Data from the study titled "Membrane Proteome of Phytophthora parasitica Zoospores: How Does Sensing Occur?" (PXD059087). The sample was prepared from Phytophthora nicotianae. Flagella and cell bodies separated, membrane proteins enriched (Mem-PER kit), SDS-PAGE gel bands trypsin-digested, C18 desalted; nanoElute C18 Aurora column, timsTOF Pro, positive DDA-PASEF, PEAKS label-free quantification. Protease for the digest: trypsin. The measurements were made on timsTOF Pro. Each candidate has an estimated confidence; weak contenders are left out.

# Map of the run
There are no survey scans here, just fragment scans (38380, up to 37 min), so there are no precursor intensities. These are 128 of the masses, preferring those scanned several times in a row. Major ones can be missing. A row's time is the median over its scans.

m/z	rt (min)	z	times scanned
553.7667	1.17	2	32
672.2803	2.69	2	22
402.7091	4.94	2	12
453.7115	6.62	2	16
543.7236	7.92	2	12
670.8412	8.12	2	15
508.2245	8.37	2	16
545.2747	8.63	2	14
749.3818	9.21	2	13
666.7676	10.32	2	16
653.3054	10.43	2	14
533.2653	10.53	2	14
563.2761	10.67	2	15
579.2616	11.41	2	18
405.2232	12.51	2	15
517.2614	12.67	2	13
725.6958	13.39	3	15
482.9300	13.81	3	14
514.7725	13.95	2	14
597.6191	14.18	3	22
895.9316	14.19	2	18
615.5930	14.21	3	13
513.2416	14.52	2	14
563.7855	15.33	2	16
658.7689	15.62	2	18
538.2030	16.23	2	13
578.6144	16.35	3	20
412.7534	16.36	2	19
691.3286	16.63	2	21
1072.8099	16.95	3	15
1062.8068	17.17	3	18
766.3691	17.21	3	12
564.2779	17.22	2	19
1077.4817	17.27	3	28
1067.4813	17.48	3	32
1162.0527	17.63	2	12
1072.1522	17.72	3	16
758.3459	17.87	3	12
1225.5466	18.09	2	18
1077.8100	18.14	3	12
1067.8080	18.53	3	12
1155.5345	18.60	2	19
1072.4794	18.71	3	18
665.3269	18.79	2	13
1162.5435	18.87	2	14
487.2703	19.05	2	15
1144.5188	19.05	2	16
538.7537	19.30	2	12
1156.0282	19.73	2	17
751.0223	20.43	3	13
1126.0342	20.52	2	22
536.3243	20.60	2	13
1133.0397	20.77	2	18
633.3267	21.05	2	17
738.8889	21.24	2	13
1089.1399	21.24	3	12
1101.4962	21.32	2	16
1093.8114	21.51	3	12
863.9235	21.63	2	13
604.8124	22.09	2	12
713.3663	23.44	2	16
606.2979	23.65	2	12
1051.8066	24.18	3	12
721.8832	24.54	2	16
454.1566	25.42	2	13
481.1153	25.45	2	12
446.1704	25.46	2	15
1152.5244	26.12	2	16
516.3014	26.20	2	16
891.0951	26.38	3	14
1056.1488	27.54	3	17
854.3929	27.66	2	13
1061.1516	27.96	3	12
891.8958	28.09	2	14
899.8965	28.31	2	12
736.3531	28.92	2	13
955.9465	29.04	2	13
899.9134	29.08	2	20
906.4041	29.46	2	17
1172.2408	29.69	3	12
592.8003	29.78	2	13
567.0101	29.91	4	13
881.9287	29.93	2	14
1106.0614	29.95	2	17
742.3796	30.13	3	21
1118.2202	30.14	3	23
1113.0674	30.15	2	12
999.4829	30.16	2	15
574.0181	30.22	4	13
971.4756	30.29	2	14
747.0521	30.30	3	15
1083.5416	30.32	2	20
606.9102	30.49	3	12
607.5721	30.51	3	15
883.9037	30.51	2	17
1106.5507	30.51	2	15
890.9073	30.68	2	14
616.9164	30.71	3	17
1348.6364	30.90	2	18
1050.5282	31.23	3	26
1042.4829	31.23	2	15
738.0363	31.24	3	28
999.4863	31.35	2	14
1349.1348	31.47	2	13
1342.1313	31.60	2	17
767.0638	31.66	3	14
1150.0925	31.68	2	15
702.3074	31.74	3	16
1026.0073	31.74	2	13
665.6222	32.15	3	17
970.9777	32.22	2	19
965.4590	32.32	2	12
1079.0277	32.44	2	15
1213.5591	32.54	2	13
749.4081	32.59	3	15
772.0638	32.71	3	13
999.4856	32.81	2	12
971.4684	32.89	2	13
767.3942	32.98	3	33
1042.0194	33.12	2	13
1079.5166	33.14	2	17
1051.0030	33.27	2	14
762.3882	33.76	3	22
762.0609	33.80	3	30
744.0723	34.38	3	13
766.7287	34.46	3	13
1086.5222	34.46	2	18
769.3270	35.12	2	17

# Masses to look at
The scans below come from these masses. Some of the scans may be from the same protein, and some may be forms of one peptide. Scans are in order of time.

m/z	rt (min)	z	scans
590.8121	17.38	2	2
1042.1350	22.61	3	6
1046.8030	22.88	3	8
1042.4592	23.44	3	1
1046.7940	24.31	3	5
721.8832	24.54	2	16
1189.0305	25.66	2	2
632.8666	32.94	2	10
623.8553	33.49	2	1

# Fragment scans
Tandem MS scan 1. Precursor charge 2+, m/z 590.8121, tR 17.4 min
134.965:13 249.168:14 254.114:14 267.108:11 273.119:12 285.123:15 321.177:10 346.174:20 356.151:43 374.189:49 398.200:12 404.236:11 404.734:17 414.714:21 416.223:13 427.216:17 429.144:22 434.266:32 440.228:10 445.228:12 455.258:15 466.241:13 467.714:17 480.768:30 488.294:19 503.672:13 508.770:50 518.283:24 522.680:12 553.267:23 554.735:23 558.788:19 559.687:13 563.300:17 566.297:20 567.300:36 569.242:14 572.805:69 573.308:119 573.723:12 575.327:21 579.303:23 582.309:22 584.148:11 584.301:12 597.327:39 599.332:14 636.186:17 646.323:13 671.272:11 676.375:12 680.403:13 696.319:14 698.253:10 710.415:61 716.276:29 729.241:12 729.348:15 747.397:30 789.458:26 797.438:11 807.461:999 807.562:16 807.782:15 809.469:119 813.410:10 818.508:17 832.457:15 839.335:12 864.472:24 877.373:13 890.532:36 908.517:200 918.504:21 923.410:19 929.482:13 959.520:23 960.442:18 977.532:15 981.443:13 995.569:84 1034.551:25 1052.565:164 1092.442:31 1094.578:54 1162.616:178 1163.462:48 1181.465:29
Rank 1: GAGSTPLYLSSK
Estimated probability: 0.99
Protein: Uncharacterized protein (AM587_10004340, A0A0W8CW84)
Assignments: 273.12 [b4+]; 321.18 [y3+]; 356.15 [b5-H2O+]; 404.24 [y7++]; 434.27 [y4+]; 566.30 [b7-H2O+]; 579.30 [y5-H2O+]; 582.31 [p-NH3++]; 584.30 [b7+]; 597.33 [y5+]; 710.42 [y6+]; 729.35 [b8-H2O+]; 789.46 [y7-H2O+]; 807.46 [y7+]; 908.52 [y8+]; 929.48 [b10-H2O+]; 977.53 [y9-H2O+]; 1034.55 [y10-H2O+]; 1052.57 [y10+]

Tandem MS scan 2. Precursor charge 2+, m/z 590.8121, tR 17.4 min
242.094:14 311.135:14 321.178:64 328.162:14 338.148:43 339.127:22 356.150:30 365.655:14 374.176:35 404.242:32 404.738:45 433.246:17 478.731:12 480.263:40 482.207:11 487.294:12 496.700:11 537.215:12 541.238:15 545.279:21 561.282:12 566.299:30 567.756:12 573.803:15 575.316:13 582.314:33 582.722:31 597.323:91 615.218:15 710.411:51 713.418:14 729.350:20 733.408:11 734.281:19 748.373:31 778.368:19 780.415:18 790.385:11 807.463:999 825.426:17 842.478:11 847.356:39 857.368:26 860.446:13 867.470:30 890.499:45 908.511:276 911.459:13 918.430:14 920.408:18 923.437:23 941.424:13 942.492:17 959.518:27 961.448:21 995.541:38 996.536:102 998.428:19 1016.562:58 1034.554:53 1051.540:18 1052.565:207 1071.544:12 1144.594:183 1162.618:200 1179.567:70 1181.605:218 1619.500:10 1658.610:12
The same precursor as scan 1 and at about the same time. Recurring here: that scan's y3+, y5+, y6+, y7+, y8+ and y10+.
Rank 1: GAGSTPLYLSSK
Estimated probability: 0.99
Protein: Uncharacterized protein (AM587_10004340, A0A0W8CW84)
Assignments: 321.18 [y3+]; 487.29 [int PLYL]; 566.30 [b7-H2O+]; 597.32 [y5+]; 710.41 [y6+]; 807.46 [y7+]; 860.45 [b9+]; 890.50 [y8-H2O+]; 908.51 [y8+]; 995.54 [y9+]; 1034.55 [y10-H2O+]; 1052.57 [y10+]

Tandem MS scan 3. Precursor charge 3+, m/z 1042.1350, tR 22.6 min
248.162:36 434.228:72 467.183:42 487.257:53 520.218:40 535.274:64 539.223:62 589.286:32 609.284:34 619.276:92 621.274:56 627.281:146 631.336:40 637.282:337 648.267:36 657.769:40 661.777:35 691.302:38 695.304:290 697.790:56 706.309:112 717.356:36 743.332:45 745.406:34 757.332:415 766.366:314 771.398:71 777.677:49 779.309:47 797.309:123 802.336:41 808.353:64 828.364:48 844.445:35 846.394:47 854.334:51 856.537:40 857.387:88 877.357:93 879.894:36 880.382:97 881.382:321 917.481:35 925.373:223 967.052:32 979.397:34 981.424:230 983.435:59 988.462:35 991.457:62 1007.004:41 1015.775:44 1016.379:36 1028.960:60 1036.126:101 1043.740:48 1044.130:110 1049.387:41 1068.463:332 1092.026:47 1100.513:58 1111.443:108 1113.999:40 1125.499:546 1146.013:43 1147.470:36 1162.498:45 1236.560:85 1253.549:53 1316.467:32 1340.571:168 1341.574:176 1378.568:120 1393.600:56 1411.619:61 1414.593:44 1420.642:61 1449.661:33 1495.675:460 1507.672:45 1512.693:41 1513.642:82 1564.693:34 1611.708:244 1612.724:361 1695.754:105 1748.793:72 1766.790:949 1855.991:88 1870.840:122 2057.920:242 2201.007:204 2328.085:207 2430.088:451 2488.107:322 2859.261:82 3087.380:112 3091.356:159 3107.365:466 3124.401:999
Rank 1: TYSDAVC(+57.02)GAGETTTVVTASQGSTNAC(+57.02)TADTK
Estimated probability: 0.99
Protein: Uncharacterized protein (AM587_10004340, A0A0W8CW84)
Assignments: 248.16 [y2+]; 434.23 [y4+]; 467.18 [b4+]; 535.27 [y5+]; 619.28 [b6-H2O+]; 627.28 [y12++]; 637.28 [b6+]; 661.78 [y13-H2O++]; 695.30 [y6+]; 697.79 [y14-NH3++]; 706.31 [y14++]; 779.31 [b7-H2O+]; 797.31 [b7+]; 854.33 [b8+]; 880.38 [y8+]; 925.37 [b9+]; 981.42 [y9+]; 1036.13 [p-H2O+++]; 1068.46 [y10+]; 1100.51 [y22++]; 1111.44 [b11+]; 1125.50 [y11+]; 1253.55 [y12+]; 1340.57 [y13+]; 1341.57 [y13+ M+1]; 1393.60 [y14-H2O+]; 1411.62 [y14+]; 1414.59 [b14+]; 1512.69 [y15+]; 1513.64 [b15+]; 1611.71 [y16+]; 1612.72 [b16+]; 1695.75 [b17-H2O+]; 1766.79 [b18-H2O+]; 2328.09 [y24+]; 2430.09 [b25+]; 2488.11 [y25+]; 2859.26 [b29-H2O+]; 3124.40 [p+]

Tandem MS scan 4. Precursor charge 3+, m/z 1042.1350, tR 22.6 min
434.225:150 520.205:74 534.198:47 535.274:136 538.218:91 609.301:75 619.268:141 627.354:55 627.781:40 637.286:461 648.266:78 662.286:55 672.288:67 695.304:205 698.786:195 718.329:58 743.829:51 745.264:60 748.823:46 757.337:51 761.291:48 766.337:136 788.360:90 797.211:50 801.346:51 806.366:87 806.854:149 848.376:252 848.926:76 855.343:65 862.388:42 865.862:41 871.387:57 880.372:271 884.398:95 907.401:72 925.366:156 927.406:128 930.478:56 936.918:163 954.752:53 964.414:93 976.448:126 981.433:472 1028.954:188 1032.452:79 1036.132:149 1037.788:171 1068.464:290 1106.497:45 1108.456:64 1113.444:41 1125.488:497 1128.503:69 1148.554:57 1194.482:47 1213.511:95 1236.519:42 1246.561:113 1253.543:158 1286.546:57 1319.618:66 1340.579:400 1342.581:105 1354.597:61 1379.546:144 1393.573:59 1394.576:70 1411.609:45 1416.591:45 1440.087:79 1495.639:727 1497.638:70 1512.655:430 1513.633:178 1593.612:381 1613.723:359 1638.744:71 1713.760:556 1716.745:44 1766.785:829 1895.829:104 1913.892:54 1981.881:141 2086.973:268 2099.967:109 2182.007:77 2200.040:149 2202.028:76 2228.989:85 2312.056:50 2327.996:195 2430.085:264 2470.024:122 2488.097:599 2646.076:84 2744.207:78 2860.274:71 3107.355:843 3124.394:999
The same precursor as scan 3 and at about the same time. Shared peaks include that scan's y8+, y9+, y10+, y11+, y12+, y13+, y14+ and y25+.
Rank 1: TYSDAVC(+57.02)GAGETTTVVTASQGSTNAC(+57.02)TADTK
Estimated probability: 0.99
Protein: Uncharacterized protein (AM587_10004340, A0A0W8CW84)
Assignments: 434.23 [y4+]; 520.21 [b5-H2O+]; 535.27 [y5+]; 538.22 [b5+]; 619.27 [b6-H2O+]; 637.29 [b6+]; 662.29 [y13-NH3++]; 695.30 [y6+]; 766.34 [y7+]; 806.37 [y16++]; 862.39 [y8-H2O+]; 880.37 [y8+]; 925.37 [b9+]; 964.41 [y9-NH3+]; 981.43 [y9+]; 1036.13 [p-H2O+++]; 1068.46 [y10+]; 1108.46 [y11-NH3+]; 1125.49 [y11+]; 1194.48 [b12-H2O+]; 1236.52 [y12-NH3+]; 1253.54 [y12+]; 1340.58 [y13+]; 1394.58 [y14-NH3+]; 1411.61 [y14+]; 1495.64 [b15-H2O+]; 1512.66 [y15+]; 1513.63 [b15+]; 1713.76 [b17+]; 1766.79 [b18-H2O+]; 1895.83 [y19-NH3+]; 1981.88 [b20-H2O+]; 2182.01 [y22-H2O+]; 2200.04 [y22+]; 2430.09 [b25+]; 2488.10 [y25+]; 2744.21 [b28-H2O+]; 2860.27 [y29+]

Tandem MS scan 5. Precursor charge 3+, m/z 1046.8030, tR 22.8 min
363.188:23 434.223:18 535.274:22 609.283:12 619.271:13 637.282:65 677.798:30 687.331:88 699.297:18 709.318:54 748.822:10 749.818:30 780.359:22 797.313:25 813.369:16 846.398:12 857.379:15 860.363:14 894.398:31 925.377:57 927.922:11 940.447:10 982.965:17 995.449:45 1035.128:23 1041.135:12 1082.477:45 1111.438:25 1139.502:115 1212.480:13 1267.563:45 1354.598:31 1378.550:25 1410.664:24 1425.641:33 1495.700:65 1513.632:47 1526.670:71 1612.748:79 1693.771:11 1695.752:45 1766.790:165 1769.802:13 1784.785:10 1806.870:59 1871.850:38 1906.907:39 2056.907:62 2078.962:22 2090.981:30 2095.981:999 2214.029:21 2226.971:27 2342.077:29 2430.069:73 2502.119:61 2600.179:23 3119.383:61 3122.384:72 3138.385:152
Compared with scan 3, the neutral mass is about 14.00 Da heavier. Recurring here: that scan's b6+, b7+, b9+, b11+, b15+, b25+, y4+ and y5+. Shifted by that mass: that scan's y6+ to 709.32, y8+ to 894.40, y9+ to 995.45, y10+ to 1082.48, y11+ to 1139.50.
Rank 1: TYSDAVC(+57.02)GAGETTTVVTASQGSTNAC(+71.04)TADTK
Estimated probability: 0.90
Protein: Uncharacterized protein (AM587_10004340, A0A0W8CW84)
Assignments: 363.19 [y3+]; 434.22 [y4+]; 535.27 [y5+]; 619.27 [b6-H2O+]; 637.28 [b6+]; 677.80 [y13++]; 709.32 [y6+]; 780.36 [y7+]; 797.31 [b7+]; 813.37 [y16++]; 894.40 [y8+]; 925.38 [b9+]; 995.45 [y9+]; 1041.14 [p-NH3+++]; 1082.48 [y10+]; 1111.44 [b11+]; 1139.50 [y11+]; 1212.48 [b12+]; 1267.56 [y12+]; 1354.60 [y13+]; 1425.64 [y14+]; 1513.63 [b15+]; 1526.67 [y15+]; 1695.75 [b17-H2O+]; 1766.79 [b18-H2O+]; 1784.79 [b18+]; 1871.85 [b19+]; 2056.91 [b21+]; 2214.03 [y22+]; 2226.97 [b23-H2O+]; 2342.08 [y24+]; 2430.07 [b25+]; 2502.12 [y25+]; 3138.39 [p+]

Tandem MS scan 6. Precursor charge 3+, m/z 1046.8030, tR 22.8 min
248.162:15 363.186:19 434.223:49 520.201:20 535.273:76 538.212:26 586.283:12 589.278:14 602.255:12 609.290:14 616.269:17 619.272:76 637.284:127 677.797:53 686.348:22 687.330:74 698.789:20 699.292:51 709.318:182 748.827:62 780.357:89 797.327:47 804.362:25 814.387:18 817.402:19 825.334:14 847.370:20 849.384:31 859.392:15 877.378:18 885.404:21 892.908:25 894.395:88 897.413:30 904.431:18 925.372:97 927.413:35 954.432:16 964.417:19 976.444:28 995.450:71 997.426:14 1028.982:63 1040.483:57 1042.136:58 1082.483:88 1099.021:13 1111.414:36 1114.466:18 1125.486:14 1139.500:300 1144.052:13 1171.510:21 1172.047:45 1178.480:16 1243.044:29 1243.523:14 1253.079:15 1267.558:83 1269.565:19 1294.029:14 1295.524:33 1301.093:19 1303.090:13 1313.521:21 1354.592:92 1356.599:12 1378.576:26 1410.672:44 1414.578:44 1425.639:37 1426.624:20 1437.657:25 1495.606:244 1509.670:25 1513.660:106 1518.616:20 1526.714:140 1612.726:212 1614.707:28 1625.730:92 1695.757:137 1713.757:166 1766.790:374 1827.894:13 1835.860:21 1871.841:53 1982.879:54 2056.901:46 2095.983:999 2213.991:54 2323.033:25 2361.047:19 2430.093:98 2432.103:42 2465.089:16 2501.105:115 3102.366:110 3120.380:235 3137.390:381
The same precursor as scan 5 and at about the same time. Recurring here: that scan's y9+, y10+, y11+, y12+, y13+, y13++, y14+ and y22+.
Rank 1: TYSDAVC(+57.02)GAGETTTVVTASQGSTNAC(+71.04)TADTK
Estimated probability: 0.75
Not ruled out: other, 0.25
Protein: Uncharacterized protein (AM587_10004340, A0A0W8CW84), if the peptide is right
Assignments: 248.16 [y2+]; 363.19 [y3+]; 434.22 [y4+]; 520.20 [b5-H2O+]; 535.27 [y5+]; 538.21 [b5+]; 609.29 [a6+]; 619.27 [b6-H2O+]; 637.28 [b6+]; 677.80 [y13++]; 709.32 [y6+]; 780.36 [y7+]; 797.33 [b7+]; 804.36 [y16-H2O++]; 877.38 [y8-NH3+]; 894.40 [y8+]; 904.43 [y18-H2O++]; 925.37 [b9+]; 995.45 [y9+]; 1082.48 [y10+]; 1099.02 [y22-NH3++]; 1111.41 [b11+]; 1139.50 [y11+]; 1243.04 [y25-NH3++]; 1267.56 [y12+]; 1295.52 [b13-H2O+]; 1301.09 [y26++]; 1313.52 [b13+]; 1354.59 [y13+]; 1414.58 [b14+]; 1425.64 [y14+]; 1437.66 [y29++]; 1509.67 [y15-NH3+]; 1513.66 [b15+]; 1612.73 [b16+]; 1625.73 [y16+]; 1695.76 [b17-H2O+]; 1713.76 [b17+]; 1766.79 [b18-H2O+]; 1871.84 [b19+]; 1982.88 [b20-NH3+]; 2056.90 [b21+]; 2213.99 [y22+]; 2430.09 [b25+]

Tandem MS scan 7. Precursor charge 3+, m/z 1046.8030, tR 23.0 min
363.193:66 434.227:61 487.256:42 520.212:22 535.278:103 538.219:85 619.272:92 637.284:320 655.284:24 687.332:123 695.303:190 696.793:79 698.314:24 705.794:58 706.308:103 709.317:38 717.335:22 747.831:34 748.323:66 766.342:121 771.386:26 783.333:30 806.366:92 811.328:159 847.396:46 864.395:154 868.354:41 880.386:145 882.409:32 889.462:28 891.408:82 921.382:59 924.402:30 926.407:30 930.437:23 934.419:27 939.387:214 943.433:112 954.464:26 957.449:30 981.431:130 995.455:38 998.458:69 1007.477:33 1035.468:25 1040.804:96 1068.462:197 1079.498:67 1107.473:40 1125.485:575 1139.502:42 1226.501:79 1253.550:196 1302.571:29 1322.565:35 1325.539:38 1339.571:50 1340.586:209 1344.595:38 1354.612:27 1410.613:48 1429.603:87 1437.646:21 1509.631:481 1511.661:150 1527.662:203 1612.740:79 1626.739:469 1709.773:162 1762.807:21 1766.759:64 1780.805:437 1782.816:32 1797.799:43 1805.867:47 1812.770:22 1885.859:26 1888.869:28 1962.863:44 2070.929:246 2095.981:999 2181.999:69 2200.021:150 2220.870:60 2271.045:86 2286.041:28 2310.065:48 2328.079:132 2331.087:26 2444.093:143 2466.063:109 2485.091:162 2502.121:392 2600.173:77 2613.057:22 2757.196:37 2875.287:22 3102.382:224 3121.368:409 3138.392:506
The same precursor as scan 5 and at about the same time. A modification may sit on another residue here, which would move the fragments between the two sites. Shared peaks include that scan's b6+, y3+, y4+, y5+ and y25+.
Rank 1: TYSDAVC(+71.04)GAGETTTVVTASQGSTNAC(+57.02)TADTK
Estimated probability: 0.90
Protein: Uncharacterized protein (AM587_10004340, A0A0W8CW84)
Assignments: 363.19 [y3+]; 434.23 [y4+]; 520.21 [b5-H2O+]; 535.28 [y5+]; 538.22 [b5+]; 619.27 [b6-H2O+]; 637.28 [b6+]; 695.30 [y6+]; 706.31 [y14++]; 747.83 [y15-H2O++]; 748.32 [y7-H2O+]; 766.34 [y7+]; 783.33 [a7+]; 806.37 [y16++]; 811.33 [b7+]; 847.40 [y17-NH3++]; 868.35 [b8+]; 880.39 [y8+]; 921.38 [b9-H2O+]; 939.39 [b9+]; 981.43 [y9+]; 998.46 [y20-H2O++]; 1007.48 [y20++]; 1040.80 [p-H2O+++]; 1068.46 [y10+]; 1107.47 [y11-H2O+]; 1125.49 [y11+]; 1226.50 [b12+]; 1253.55 [y12+]; 1322.57 [y13-H2O+]; 1340.59 [y13+]; 1437.65 [y29++]; 1527.66 [b15+]; 1626.74 [b16+]; 1709.77 [b17-H2O+]; 1780.81 [b18-H2O+]; 1885.86 [b19+]; 2070.93 [b21+]; 2182.00 [y22-H2O+]; 2200.02 [y22+]; 2271.05 [y23+]; 2310.07 [y24-H2O+]; 2328.08 [y24+]; 2444.09 [b25+]; 2485.09 [y25-NH3+]; 2502.12 [y25+]; 3138.39 [p+]

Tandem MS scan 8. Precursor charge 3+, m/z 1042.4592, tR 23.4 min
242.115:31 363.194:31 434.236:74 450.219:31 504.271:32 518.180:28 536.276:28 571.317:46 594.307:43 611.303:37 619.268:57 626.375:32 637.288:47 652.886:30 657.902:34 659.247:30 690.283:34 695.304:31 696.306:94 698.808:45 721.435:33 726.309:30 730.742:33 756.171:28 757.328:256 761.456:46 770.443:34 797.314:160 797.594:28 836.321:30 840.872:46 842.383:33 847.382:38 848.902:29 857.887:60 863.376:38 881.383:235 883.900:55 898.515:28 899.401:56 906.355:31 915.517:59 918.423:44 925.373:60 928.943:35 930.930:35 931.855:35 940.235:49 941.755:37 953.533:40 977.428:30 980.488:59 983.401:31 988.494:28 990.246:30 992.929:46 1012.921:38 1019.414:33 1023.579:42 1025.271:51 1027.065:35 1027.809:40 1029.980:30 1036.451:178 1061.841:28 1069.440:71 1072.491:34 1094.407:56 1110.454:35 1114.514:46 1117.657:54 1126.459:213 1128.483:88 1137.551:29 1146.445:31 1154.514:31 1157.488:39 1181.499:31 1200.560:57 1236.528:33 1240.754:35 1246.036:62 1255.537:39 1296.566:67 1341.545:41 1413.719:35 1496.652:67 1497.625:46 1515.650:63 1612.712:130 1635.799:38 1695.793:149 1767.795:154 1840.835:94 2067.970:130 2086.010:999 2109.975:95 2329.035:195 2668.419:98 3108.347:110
Relative to scan 3, this peptide measures about 0.97 Da heavier. The peaks in common include that scan's b6+, b7+, b9+, b16+ and y6+. Shifted by that mass: that scan's y10+ to 1069.44, y11+ to 1126.46, y13+ to 1341.55, y24+ to 2329.04.
Rank 1: TYSDAVC(+57.02)GAGETTTVVTASQGSTN(+0.98)AC(+57.02)TADTK
Estimated probability: 0.85
Not ruled out: other, 0.15
Protein: Uncharacterized protein (AM587_10004340, A0A0W8CW84)
Assignments: 363.19 [y3+]; 619.27 [b6-H2O+]; 637.29 [b6+]; 695.30 [y6+]; 757.33 [y15++]; 797.31 [b7+]; 836.32 [b8-H2O+]; 847.38 [y17-H2O++]; 881.38 [y8+]; 925.37 [b9+]; 1036.45 [p-H2O+++]; 1069.44 [y10+]; 1072.49 [y21++]; 1126.46 [y11+]; 1236.53 [y12-H2O+]; 1341.55 [y13+]; 1612.71 [b16+]; 2329.04 [y24+]

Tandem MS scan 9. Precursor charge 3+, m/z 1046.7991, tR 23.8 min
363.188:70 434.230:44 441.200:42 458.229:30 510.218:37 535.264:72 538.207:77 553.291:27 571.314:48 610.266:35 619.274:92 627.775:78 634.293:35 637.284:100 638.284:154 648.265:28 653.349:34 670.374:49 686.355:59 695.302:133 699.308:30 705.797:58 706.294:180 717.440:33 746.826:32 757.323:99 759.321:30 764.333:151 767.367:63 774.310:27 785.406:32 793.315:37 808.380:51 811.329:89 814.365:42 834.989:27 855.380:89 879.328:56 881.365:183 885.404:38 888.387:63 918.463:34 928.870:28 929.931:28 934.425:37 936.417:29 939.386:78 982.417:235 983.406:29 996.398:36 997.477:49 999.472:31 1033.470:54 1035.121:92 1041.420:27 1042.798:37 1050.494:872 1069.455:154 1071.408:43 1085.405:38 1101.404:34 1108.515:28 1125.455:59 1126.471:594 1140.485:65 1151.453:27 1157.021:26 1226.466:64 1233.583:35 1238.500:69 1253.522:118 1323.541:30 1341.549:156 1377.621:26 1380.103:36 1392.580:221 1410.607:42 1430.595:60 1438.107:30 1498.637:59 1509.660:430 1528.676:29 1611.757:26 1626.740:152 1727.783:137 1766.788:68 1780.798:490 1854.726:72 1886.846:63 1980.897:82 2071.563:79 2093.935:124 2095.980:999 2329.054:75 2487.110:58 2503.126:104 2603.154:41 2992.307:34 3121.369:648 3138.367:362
The same precursor as scan 5. A modification may sit on another residue here, which would move the fragments between the two sites. The peaks in common include scan 5's b6+, y3+, y4+ and y5+.
Rank 1: TYSDAVC(+71.04)GAGETTTVVTASQGSTNAC(+57.02)TADTK
Estimated probability: 0.90
Protein: Uncharacterized protein (AM587_10004340, A0A0W8CW84)
Assignments: 363.19 [y3+]; 434.23 [y4+]; 510.22 [a5+]; 535.26 [y5+]; 538.21 [b5+]; 619.27 [b6-H2O+]; 637.28 [b6+]; 695.30 [y6+]; 793.32 [b7-H2O+]; 811.33 [b7+]; 939.39 [b9+]; 996.40 [b10+]; 1125.46 [b11+]; 1253.52 [y12+]; 1323.54 [y13-NH3+]; 1410.61 [b14-H2O+]; 1509.66 [b15-H2O+]; 1611.76 [y16+]; 1626.74 [b16+]; 1727.78 [b17+]; 1780.80 [b18-H2O+]; 2992.31 [b30+]

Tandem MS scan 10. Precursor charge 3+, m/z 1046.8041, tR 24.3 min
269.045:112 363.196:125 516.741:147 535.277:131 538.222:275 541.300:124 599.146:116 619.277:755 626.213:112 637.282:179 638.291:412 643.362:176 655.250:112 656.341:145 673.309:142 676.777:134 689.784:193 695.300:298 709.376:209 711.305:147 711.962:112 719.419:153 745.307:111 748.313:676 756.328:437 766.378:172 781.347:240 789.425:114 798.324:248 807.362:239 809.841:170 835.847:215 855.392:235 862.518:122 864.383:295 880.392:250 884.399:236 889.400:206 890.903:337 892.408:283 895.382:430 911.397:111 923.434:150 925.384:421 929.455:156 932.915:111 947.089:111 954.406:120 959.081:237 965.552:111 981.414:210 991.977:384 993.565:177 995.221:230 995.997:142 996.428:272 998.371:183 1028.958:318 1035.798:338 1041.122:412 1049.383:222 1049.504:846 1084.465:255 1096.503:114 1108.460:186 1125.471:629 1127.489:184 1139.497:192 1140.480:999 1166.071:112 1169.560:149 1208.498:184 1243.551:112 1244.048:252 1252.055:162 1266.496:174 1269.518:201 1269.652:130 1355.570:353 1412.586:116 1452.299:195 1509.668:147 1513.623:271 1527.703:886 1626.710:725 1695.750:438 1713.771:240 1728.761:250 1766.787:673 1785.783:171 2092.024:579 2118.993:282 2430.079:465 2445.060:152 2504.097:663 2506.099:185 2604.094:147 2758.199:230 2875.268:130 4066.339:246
Rank 1: TYSDAVC(+57.02)GAGE(+14.02)TTTVVTASQGSTNAC(+57.02)TADTK
Estimated probability: 0.35
Not ruled out: other, 0.65
Protein: Uncharacterized protein (AM587_10004340, A0A0W8CW84), if the peptide is right
Assignments: 535.28 [y5+]; 538.22 [b5+]; 619.28 [b6-H2O+]; 637.28 [b6+]; 695.30 [y6+]; 748.31 [y15-NH3++]; 880.39 [y8+]; 925.38 [b9+]; 981.41 [y9+]; 1041.12 [p-NH3+++]; 1108.46 [y11-NH3+]; 1125.47 [b11+]; 1208.50 [b12-H2O+]; 1509.67 [b15-H2O+]; 1626.71 [b16+]; 2604.09 [b26+]; 2758.20 [b28-H2O+]

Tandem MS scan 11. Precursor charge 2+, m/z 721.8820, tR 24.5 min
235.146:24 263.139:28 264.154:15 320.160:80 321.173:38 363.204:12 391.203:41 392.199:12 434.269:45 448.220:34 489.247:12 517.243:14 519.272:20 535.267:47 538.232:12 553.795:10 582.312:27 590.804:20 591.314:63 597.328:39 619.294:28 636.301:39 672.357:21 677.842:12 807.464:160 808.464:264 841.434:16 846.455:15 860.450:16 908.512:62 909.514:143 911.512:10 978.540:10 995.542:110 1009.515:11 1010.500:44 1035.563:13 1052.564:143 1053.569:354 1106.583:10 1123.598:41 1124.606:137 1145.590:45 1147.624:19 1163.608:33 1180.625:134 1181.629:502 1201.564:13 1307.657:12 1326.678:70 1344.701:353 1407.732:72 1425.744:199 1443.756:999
Compared with scan 1, this peptide measures about 262.14 Da heavier. Shared peaks include that scan's y3+, y4+, y5+, y7+, y8+ and y10+.
Rank 1: VYGAGSTPLYLSSK
Estimated probability: 0.99
Protein: Uncharacterized protein (AM587_10004340, A0A0W8CW84)
Assignments: 235.15 [a2+]; 263.14 [b2+]; 320.16 [b3+]; 321.17 [y3+]; 363.20 [a4+]; 391.20 [b4+]; 434.27 [y4+]; 448.22 [b5+]; 517.24 [b6-H2O+]; 553.80 [y11-NH3++]; 582.31 [y12-NH3++]; 590.80 [y12++]; 597.33 [y5+]; 636.30 [b7+]; 672.36 [y13++]; 807.46 [y7+]; 908.51 [y8+]; 995.54 [y9+]; 1009.52 [b10+]; 1052.56 [y10+]; 1106.58 [y11-NH3+]; 1123.60 [y11+]; 1163.61 [y12-NH3+]; 1180.63 [y12+]; 1326.68 [y13-NH3+]

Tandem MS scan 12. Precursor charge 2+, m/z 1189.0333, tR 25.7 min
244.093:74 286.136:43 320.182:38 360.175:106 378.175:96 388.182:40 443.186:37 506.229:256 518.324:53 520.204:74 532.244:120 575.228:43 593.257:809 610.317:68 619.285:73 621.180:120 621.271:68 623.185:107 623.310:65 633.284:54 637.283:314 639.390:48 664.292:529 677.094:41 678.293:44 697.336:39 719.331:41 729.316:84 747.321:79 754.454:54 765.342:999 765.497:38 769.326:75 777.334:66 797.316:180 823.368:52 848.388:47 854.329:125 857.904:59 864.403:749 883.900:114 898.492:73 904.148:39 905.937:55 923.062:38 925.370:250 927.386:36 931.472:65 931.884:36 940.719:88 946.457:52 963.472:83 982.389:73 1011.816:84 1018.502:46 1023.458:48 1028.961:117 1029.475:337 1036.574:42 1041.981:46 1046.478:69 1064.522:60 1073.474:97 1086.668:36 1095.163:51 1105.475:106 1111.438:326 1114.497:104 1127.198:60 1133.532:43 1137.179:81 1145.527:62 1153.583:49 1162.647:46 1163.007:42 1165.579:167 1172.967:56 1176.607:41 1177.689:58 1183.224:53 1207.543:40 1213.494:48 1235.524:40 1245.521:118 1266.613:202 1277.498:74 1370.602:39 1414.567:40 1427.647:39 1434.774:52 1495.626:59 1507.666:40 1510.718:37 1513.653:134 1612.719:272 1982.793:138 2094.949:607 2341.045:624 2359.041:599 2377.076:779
Compared with scan 3, the neutral mass is about 747.33 Da lighter. Recurring here: scan 3's b6+, b7+, b8+, b9+, b11+, b14+, b15+ and b16+. Moved by the same mass: that scan's y12+ to 506.23 (y5+ here), y14+ to 664.29 (y7+ here).
Rank 1: TYSDAVC(+57.02)GAGETTTVVTASQGSTN
Estimated probability: 0.99
Protein: Uncharacterized protein (AM587_10004340, A0A0W8CW84)
Assignments: 388.18 [int TASQ]; 506.23 [y5+]; 520.20 [b5-H2O+]; 593.26 [y6+]; 637.28 [b6+]; 664.29 [y7+]; 747.32 [y8-H2O+]; 765.34 [y8+]; 797.32 [b7+]; 854.33 [b8+]; 864.40 [y9+]; 925.37 [b9+]; 946.46 [y10-NH3+]; 963.47 [y10+]; 982.39 [b10+]; 1064.52 [y11+]; 1111.44 [b11+]; 1165.58 [y12+]; 1266.61 [y13+]; 1414.57 [b14+]; 1495.63 [b15-H2O+]; 1513.65 [b15+]; 1612.72 [b16+]; 2094.95 [y22-H2O+]

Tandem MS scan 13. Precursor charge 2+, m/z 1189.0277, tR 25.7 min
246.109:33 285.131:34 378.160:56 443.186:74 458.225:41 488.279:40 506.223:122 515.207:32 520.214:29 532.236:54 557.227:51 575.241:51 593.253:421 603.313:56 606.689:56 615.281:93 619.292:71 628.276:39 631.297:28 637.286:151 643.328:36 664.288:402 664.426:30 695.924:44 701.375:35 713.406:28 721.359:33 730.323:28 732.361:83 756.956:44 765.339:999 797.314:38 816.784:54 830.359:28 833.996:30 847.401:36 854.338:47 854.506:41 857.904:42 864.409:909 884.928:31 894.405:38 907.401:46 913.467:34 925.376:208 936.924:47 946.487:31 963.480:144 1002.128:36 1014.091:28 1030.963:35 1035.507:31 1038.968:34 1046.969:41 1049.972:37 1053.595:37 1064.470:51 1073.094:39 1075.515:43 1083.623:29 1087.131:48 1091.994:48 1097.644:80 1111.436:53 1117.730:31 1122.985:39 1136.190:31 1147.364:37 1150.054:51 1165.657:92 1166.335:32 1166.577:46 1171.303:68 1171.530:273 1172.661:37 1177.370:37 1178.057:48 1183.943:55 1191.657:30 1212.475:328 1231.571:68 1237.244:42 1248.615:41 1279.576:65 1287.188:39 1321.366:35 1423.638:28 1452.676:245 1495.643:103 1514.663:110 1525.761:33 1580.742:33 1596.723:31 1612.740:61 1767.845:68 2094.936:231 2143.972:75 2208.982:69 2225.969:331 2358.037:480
Same precursor as scan 12 and at about the same time. Shared peaks include that scan's b11+, b16+, y5+, y6+, y7+, y8+, y9+ and y10+.
Rank 1: TYSDAVC(+57.02)GAGETTTVVTASQGSTN
Estimated probability: 0.99
Protein: Uncharacterized protein (AM587_10004340, A0A0W8CW84)
Assignments: 246.11 [int GST]; 378.16 [y4+]; 506.22 [y5+]; 520.21 [b5-H2O+]; 575.24 [y6-H2O+]; 593.25 [y6+]; 637.29 [b6+]; 664.29 [y7+]; 765.34 [y8+]; 797.31 [b7+]; 854.34 [b8+]; 864.41 [y9+]; 925.38 [b9+]; 963.48 [y10+]; 1111.44 [b11+]; 1212.48 [b12+]; 1248.62 [y13-H2O+]; 1452.68 [y15+]; 1495.64 [b15-H2O+]; 1580.74 [y17+]; 1612.74 [b16+]; 2094.94 [y22-H2O+]; 2143.97 [b22+]

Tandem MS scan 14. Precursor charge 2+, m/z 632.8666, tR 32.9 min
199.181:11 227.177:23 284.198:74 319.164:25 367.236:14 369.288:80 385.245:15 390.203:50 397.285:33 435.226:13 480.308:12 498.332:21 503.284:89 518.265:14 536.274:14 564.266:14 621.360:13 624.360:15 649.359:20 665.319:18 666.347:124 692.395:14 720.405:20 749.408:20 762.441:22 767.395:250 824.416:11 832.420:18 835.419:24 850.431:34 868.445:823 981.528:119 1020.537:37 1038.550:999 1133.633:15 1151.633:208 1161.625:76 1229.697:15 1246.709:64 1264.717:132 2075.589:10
Rank 1: LLGITTYLADGK
Estimated probability: 0.99
Protein: Uncharacterized protein (AM587_10004340, A0A0W8CW84)
Assignments: 199.18 [a2+]; 227.18 [b2+]; 284.20 [b3+]; 319.16 [y3+]; 369.29 [a4+]; 385.25 [int LGIT]; 390.20 [y4+]; 397.29 [b4+]; 498.33 [b5+]; 503.28 [y5+]; 666.35 [y6+]; 762.44 [b7+]; 767.40 [y7+]; 850.43 [y8-H2O+]; 868.45 [y8+]; 981.53 [y9+]; 1020.54 [y10-H2O+]; 1038.55 [y10+]; 1133.63 [y11-H2O+]; 1151.63 [y11+]; 1264.72 [p+]

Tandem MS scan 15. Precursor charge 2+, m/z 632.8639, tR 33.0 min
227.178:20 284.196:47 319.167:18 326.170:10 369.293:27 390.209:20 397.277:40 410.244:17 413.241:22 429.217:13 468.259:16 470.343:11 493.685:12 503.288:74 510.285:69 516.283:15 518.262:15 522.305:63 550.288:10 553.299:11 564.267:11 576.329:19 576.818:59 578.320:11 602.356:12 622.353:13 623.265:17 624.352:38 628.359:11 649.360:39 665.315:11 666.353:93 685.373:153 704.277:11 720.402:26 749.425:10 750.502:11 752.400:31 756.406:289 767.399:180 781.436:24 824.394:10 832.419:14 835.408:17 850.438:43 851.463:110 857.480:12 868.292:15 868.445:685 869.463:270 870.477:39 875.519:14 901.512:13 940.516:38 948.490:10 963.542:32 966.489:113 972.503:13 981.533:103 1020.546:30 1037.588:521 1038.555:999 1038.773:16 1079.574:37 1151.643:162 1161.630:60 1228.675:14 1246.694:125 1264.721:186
Same precursor as scan 14 and at about the same time. Shared peaks include that scan's y4+, y5+, y6+, y7+, y8+, y9+, y10+ and y11+.
Rank 1: LLGITTYLADGK
Estimated probability: 0.99
Protein: Uncharacterized protein (AM587_10004340, A0A0W8CW84)
Assignments: 227.18 [b2+]; 284.20 [b3+]; 319.17 [y3+]; 390.21 [y4+]; 397.28 [b4+]; 503.29 [y5+]; 576.33 [y11++]; 624.35 [p-NH3++]; 666.35 [y6+]; 767.40 [y7+]; 850.44 [y8-H2O+]; 868.45 [y8+]; 875.52 [b8+]; 981.53 [y9+]; 1020.55 [y10-H2O+]; 1038.56 [y10+]; 1151.64 [y11+]; 1264.72 [p+]
Probably mixed in: LDPALAYLAYR (2+), giving 522.31 [y4+]; 685.37 [y5+]; 756.41 [y6+]; 857.48 [b8+]; 1037.59 [y9+]

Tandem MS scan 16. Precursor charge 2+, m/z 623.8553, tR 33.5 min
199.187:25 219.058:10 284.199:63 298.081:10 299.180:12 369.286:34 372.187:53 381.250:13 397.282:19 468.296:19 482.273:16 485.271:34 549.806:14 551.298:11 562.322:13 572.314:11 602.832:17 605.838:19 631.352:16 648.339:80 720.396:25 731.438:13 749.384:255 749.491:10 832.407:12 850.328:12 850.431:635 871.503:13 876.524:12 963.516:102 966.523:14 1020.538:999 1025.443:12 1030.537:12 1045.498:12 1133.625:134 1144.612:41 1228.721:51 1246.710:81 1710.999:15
Against scan 15, this peptide measures about 18.02 Da lighter. The peaks in common include that scan's b3+ and b4+. Moved by the same mass: that scan's y4+ to 372.19, y5+ to 485.27, y6+ to 648.34, y7+ to 749.38, y8+ to 850.43.
Rank 1: LLGITTYLAD(-18.01)GK
Estimated probability: 0.85
Not ruled out: other, 0.15
Protein: Uncharacterized protein (AM587_10004340, A0A0W8CW84)
Assignments: 284.20 [b3+]; 369.29 [a4+]; 372.19 [y4+]; 397.28 [b4+]; 485.27 [y5+]; 648.34 [y6+]; 749.38 [y7+]; 850.43 [y8+]; 963.52 [y9+]; 1020.54 [y10+]; 1133.63 [y11+]; 1246.71 [p+]

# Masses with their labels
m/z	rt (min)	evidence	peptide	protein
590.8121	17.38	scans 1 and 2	GAGSTPLYLSSK	Uncharacterized protein (A0A0W8CW84)
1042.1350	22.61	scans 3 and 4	TYSDAVC(+57.02)GAGETTTVVTASQGSTNAC(+57.02)TADTK	Uncharacterized protein (A0A0W8CW84)
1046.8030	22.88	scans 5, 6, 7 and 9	TYSDAVC(+71.04)GAGETTTVVTASQGSTNAC(+57.02)TADTK	Uncharacterized protein (A0A0W8CW84)
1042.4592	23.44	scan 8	TYSDAVC(+57.02)GAGETTTVVTASQGSTN(+0.98)AC(+57.02)TADTK	Uncharacterized protein (A0A0W8CW84)
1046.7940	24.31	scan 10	TYSDAVC(+57.02)GAGE(+14.02)TTTVVTASQGSTNAC(+57.02)TADTK (only a guess)	Uncharacterized protein (A0A0W8CW84), if the peptide is right
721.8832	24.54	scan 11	VYGAGSTPLYLSSK	Uncharacterized protein (A0A0W8CW84)
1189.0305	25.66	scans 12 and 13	TYSDAVC(+57.02)GAGETTTVVTASQGSTN	Uncharacterized protein (A0A0W8CW84)
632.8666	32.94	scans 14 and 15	LLGITTYLADGK	Uncharacterized protein (A0A0W8CW84)
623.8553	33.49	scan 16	LLGITTYLAD(-18.01)GK	Uncharacterized protein (A0A0W8CW84)

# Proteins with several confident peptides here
- Scans 1, 2, 3, 4, 5, 7, 8, 9, 11, 12, 13, 14, 15 and 16: 5 peptides of Uncharacterized protein (AM587_10004340, A0A0W8CW84). These scans cover residues 1095-1106 and 1130-1174 of its 3014 residues. Scans 6 and 10 may belong here too.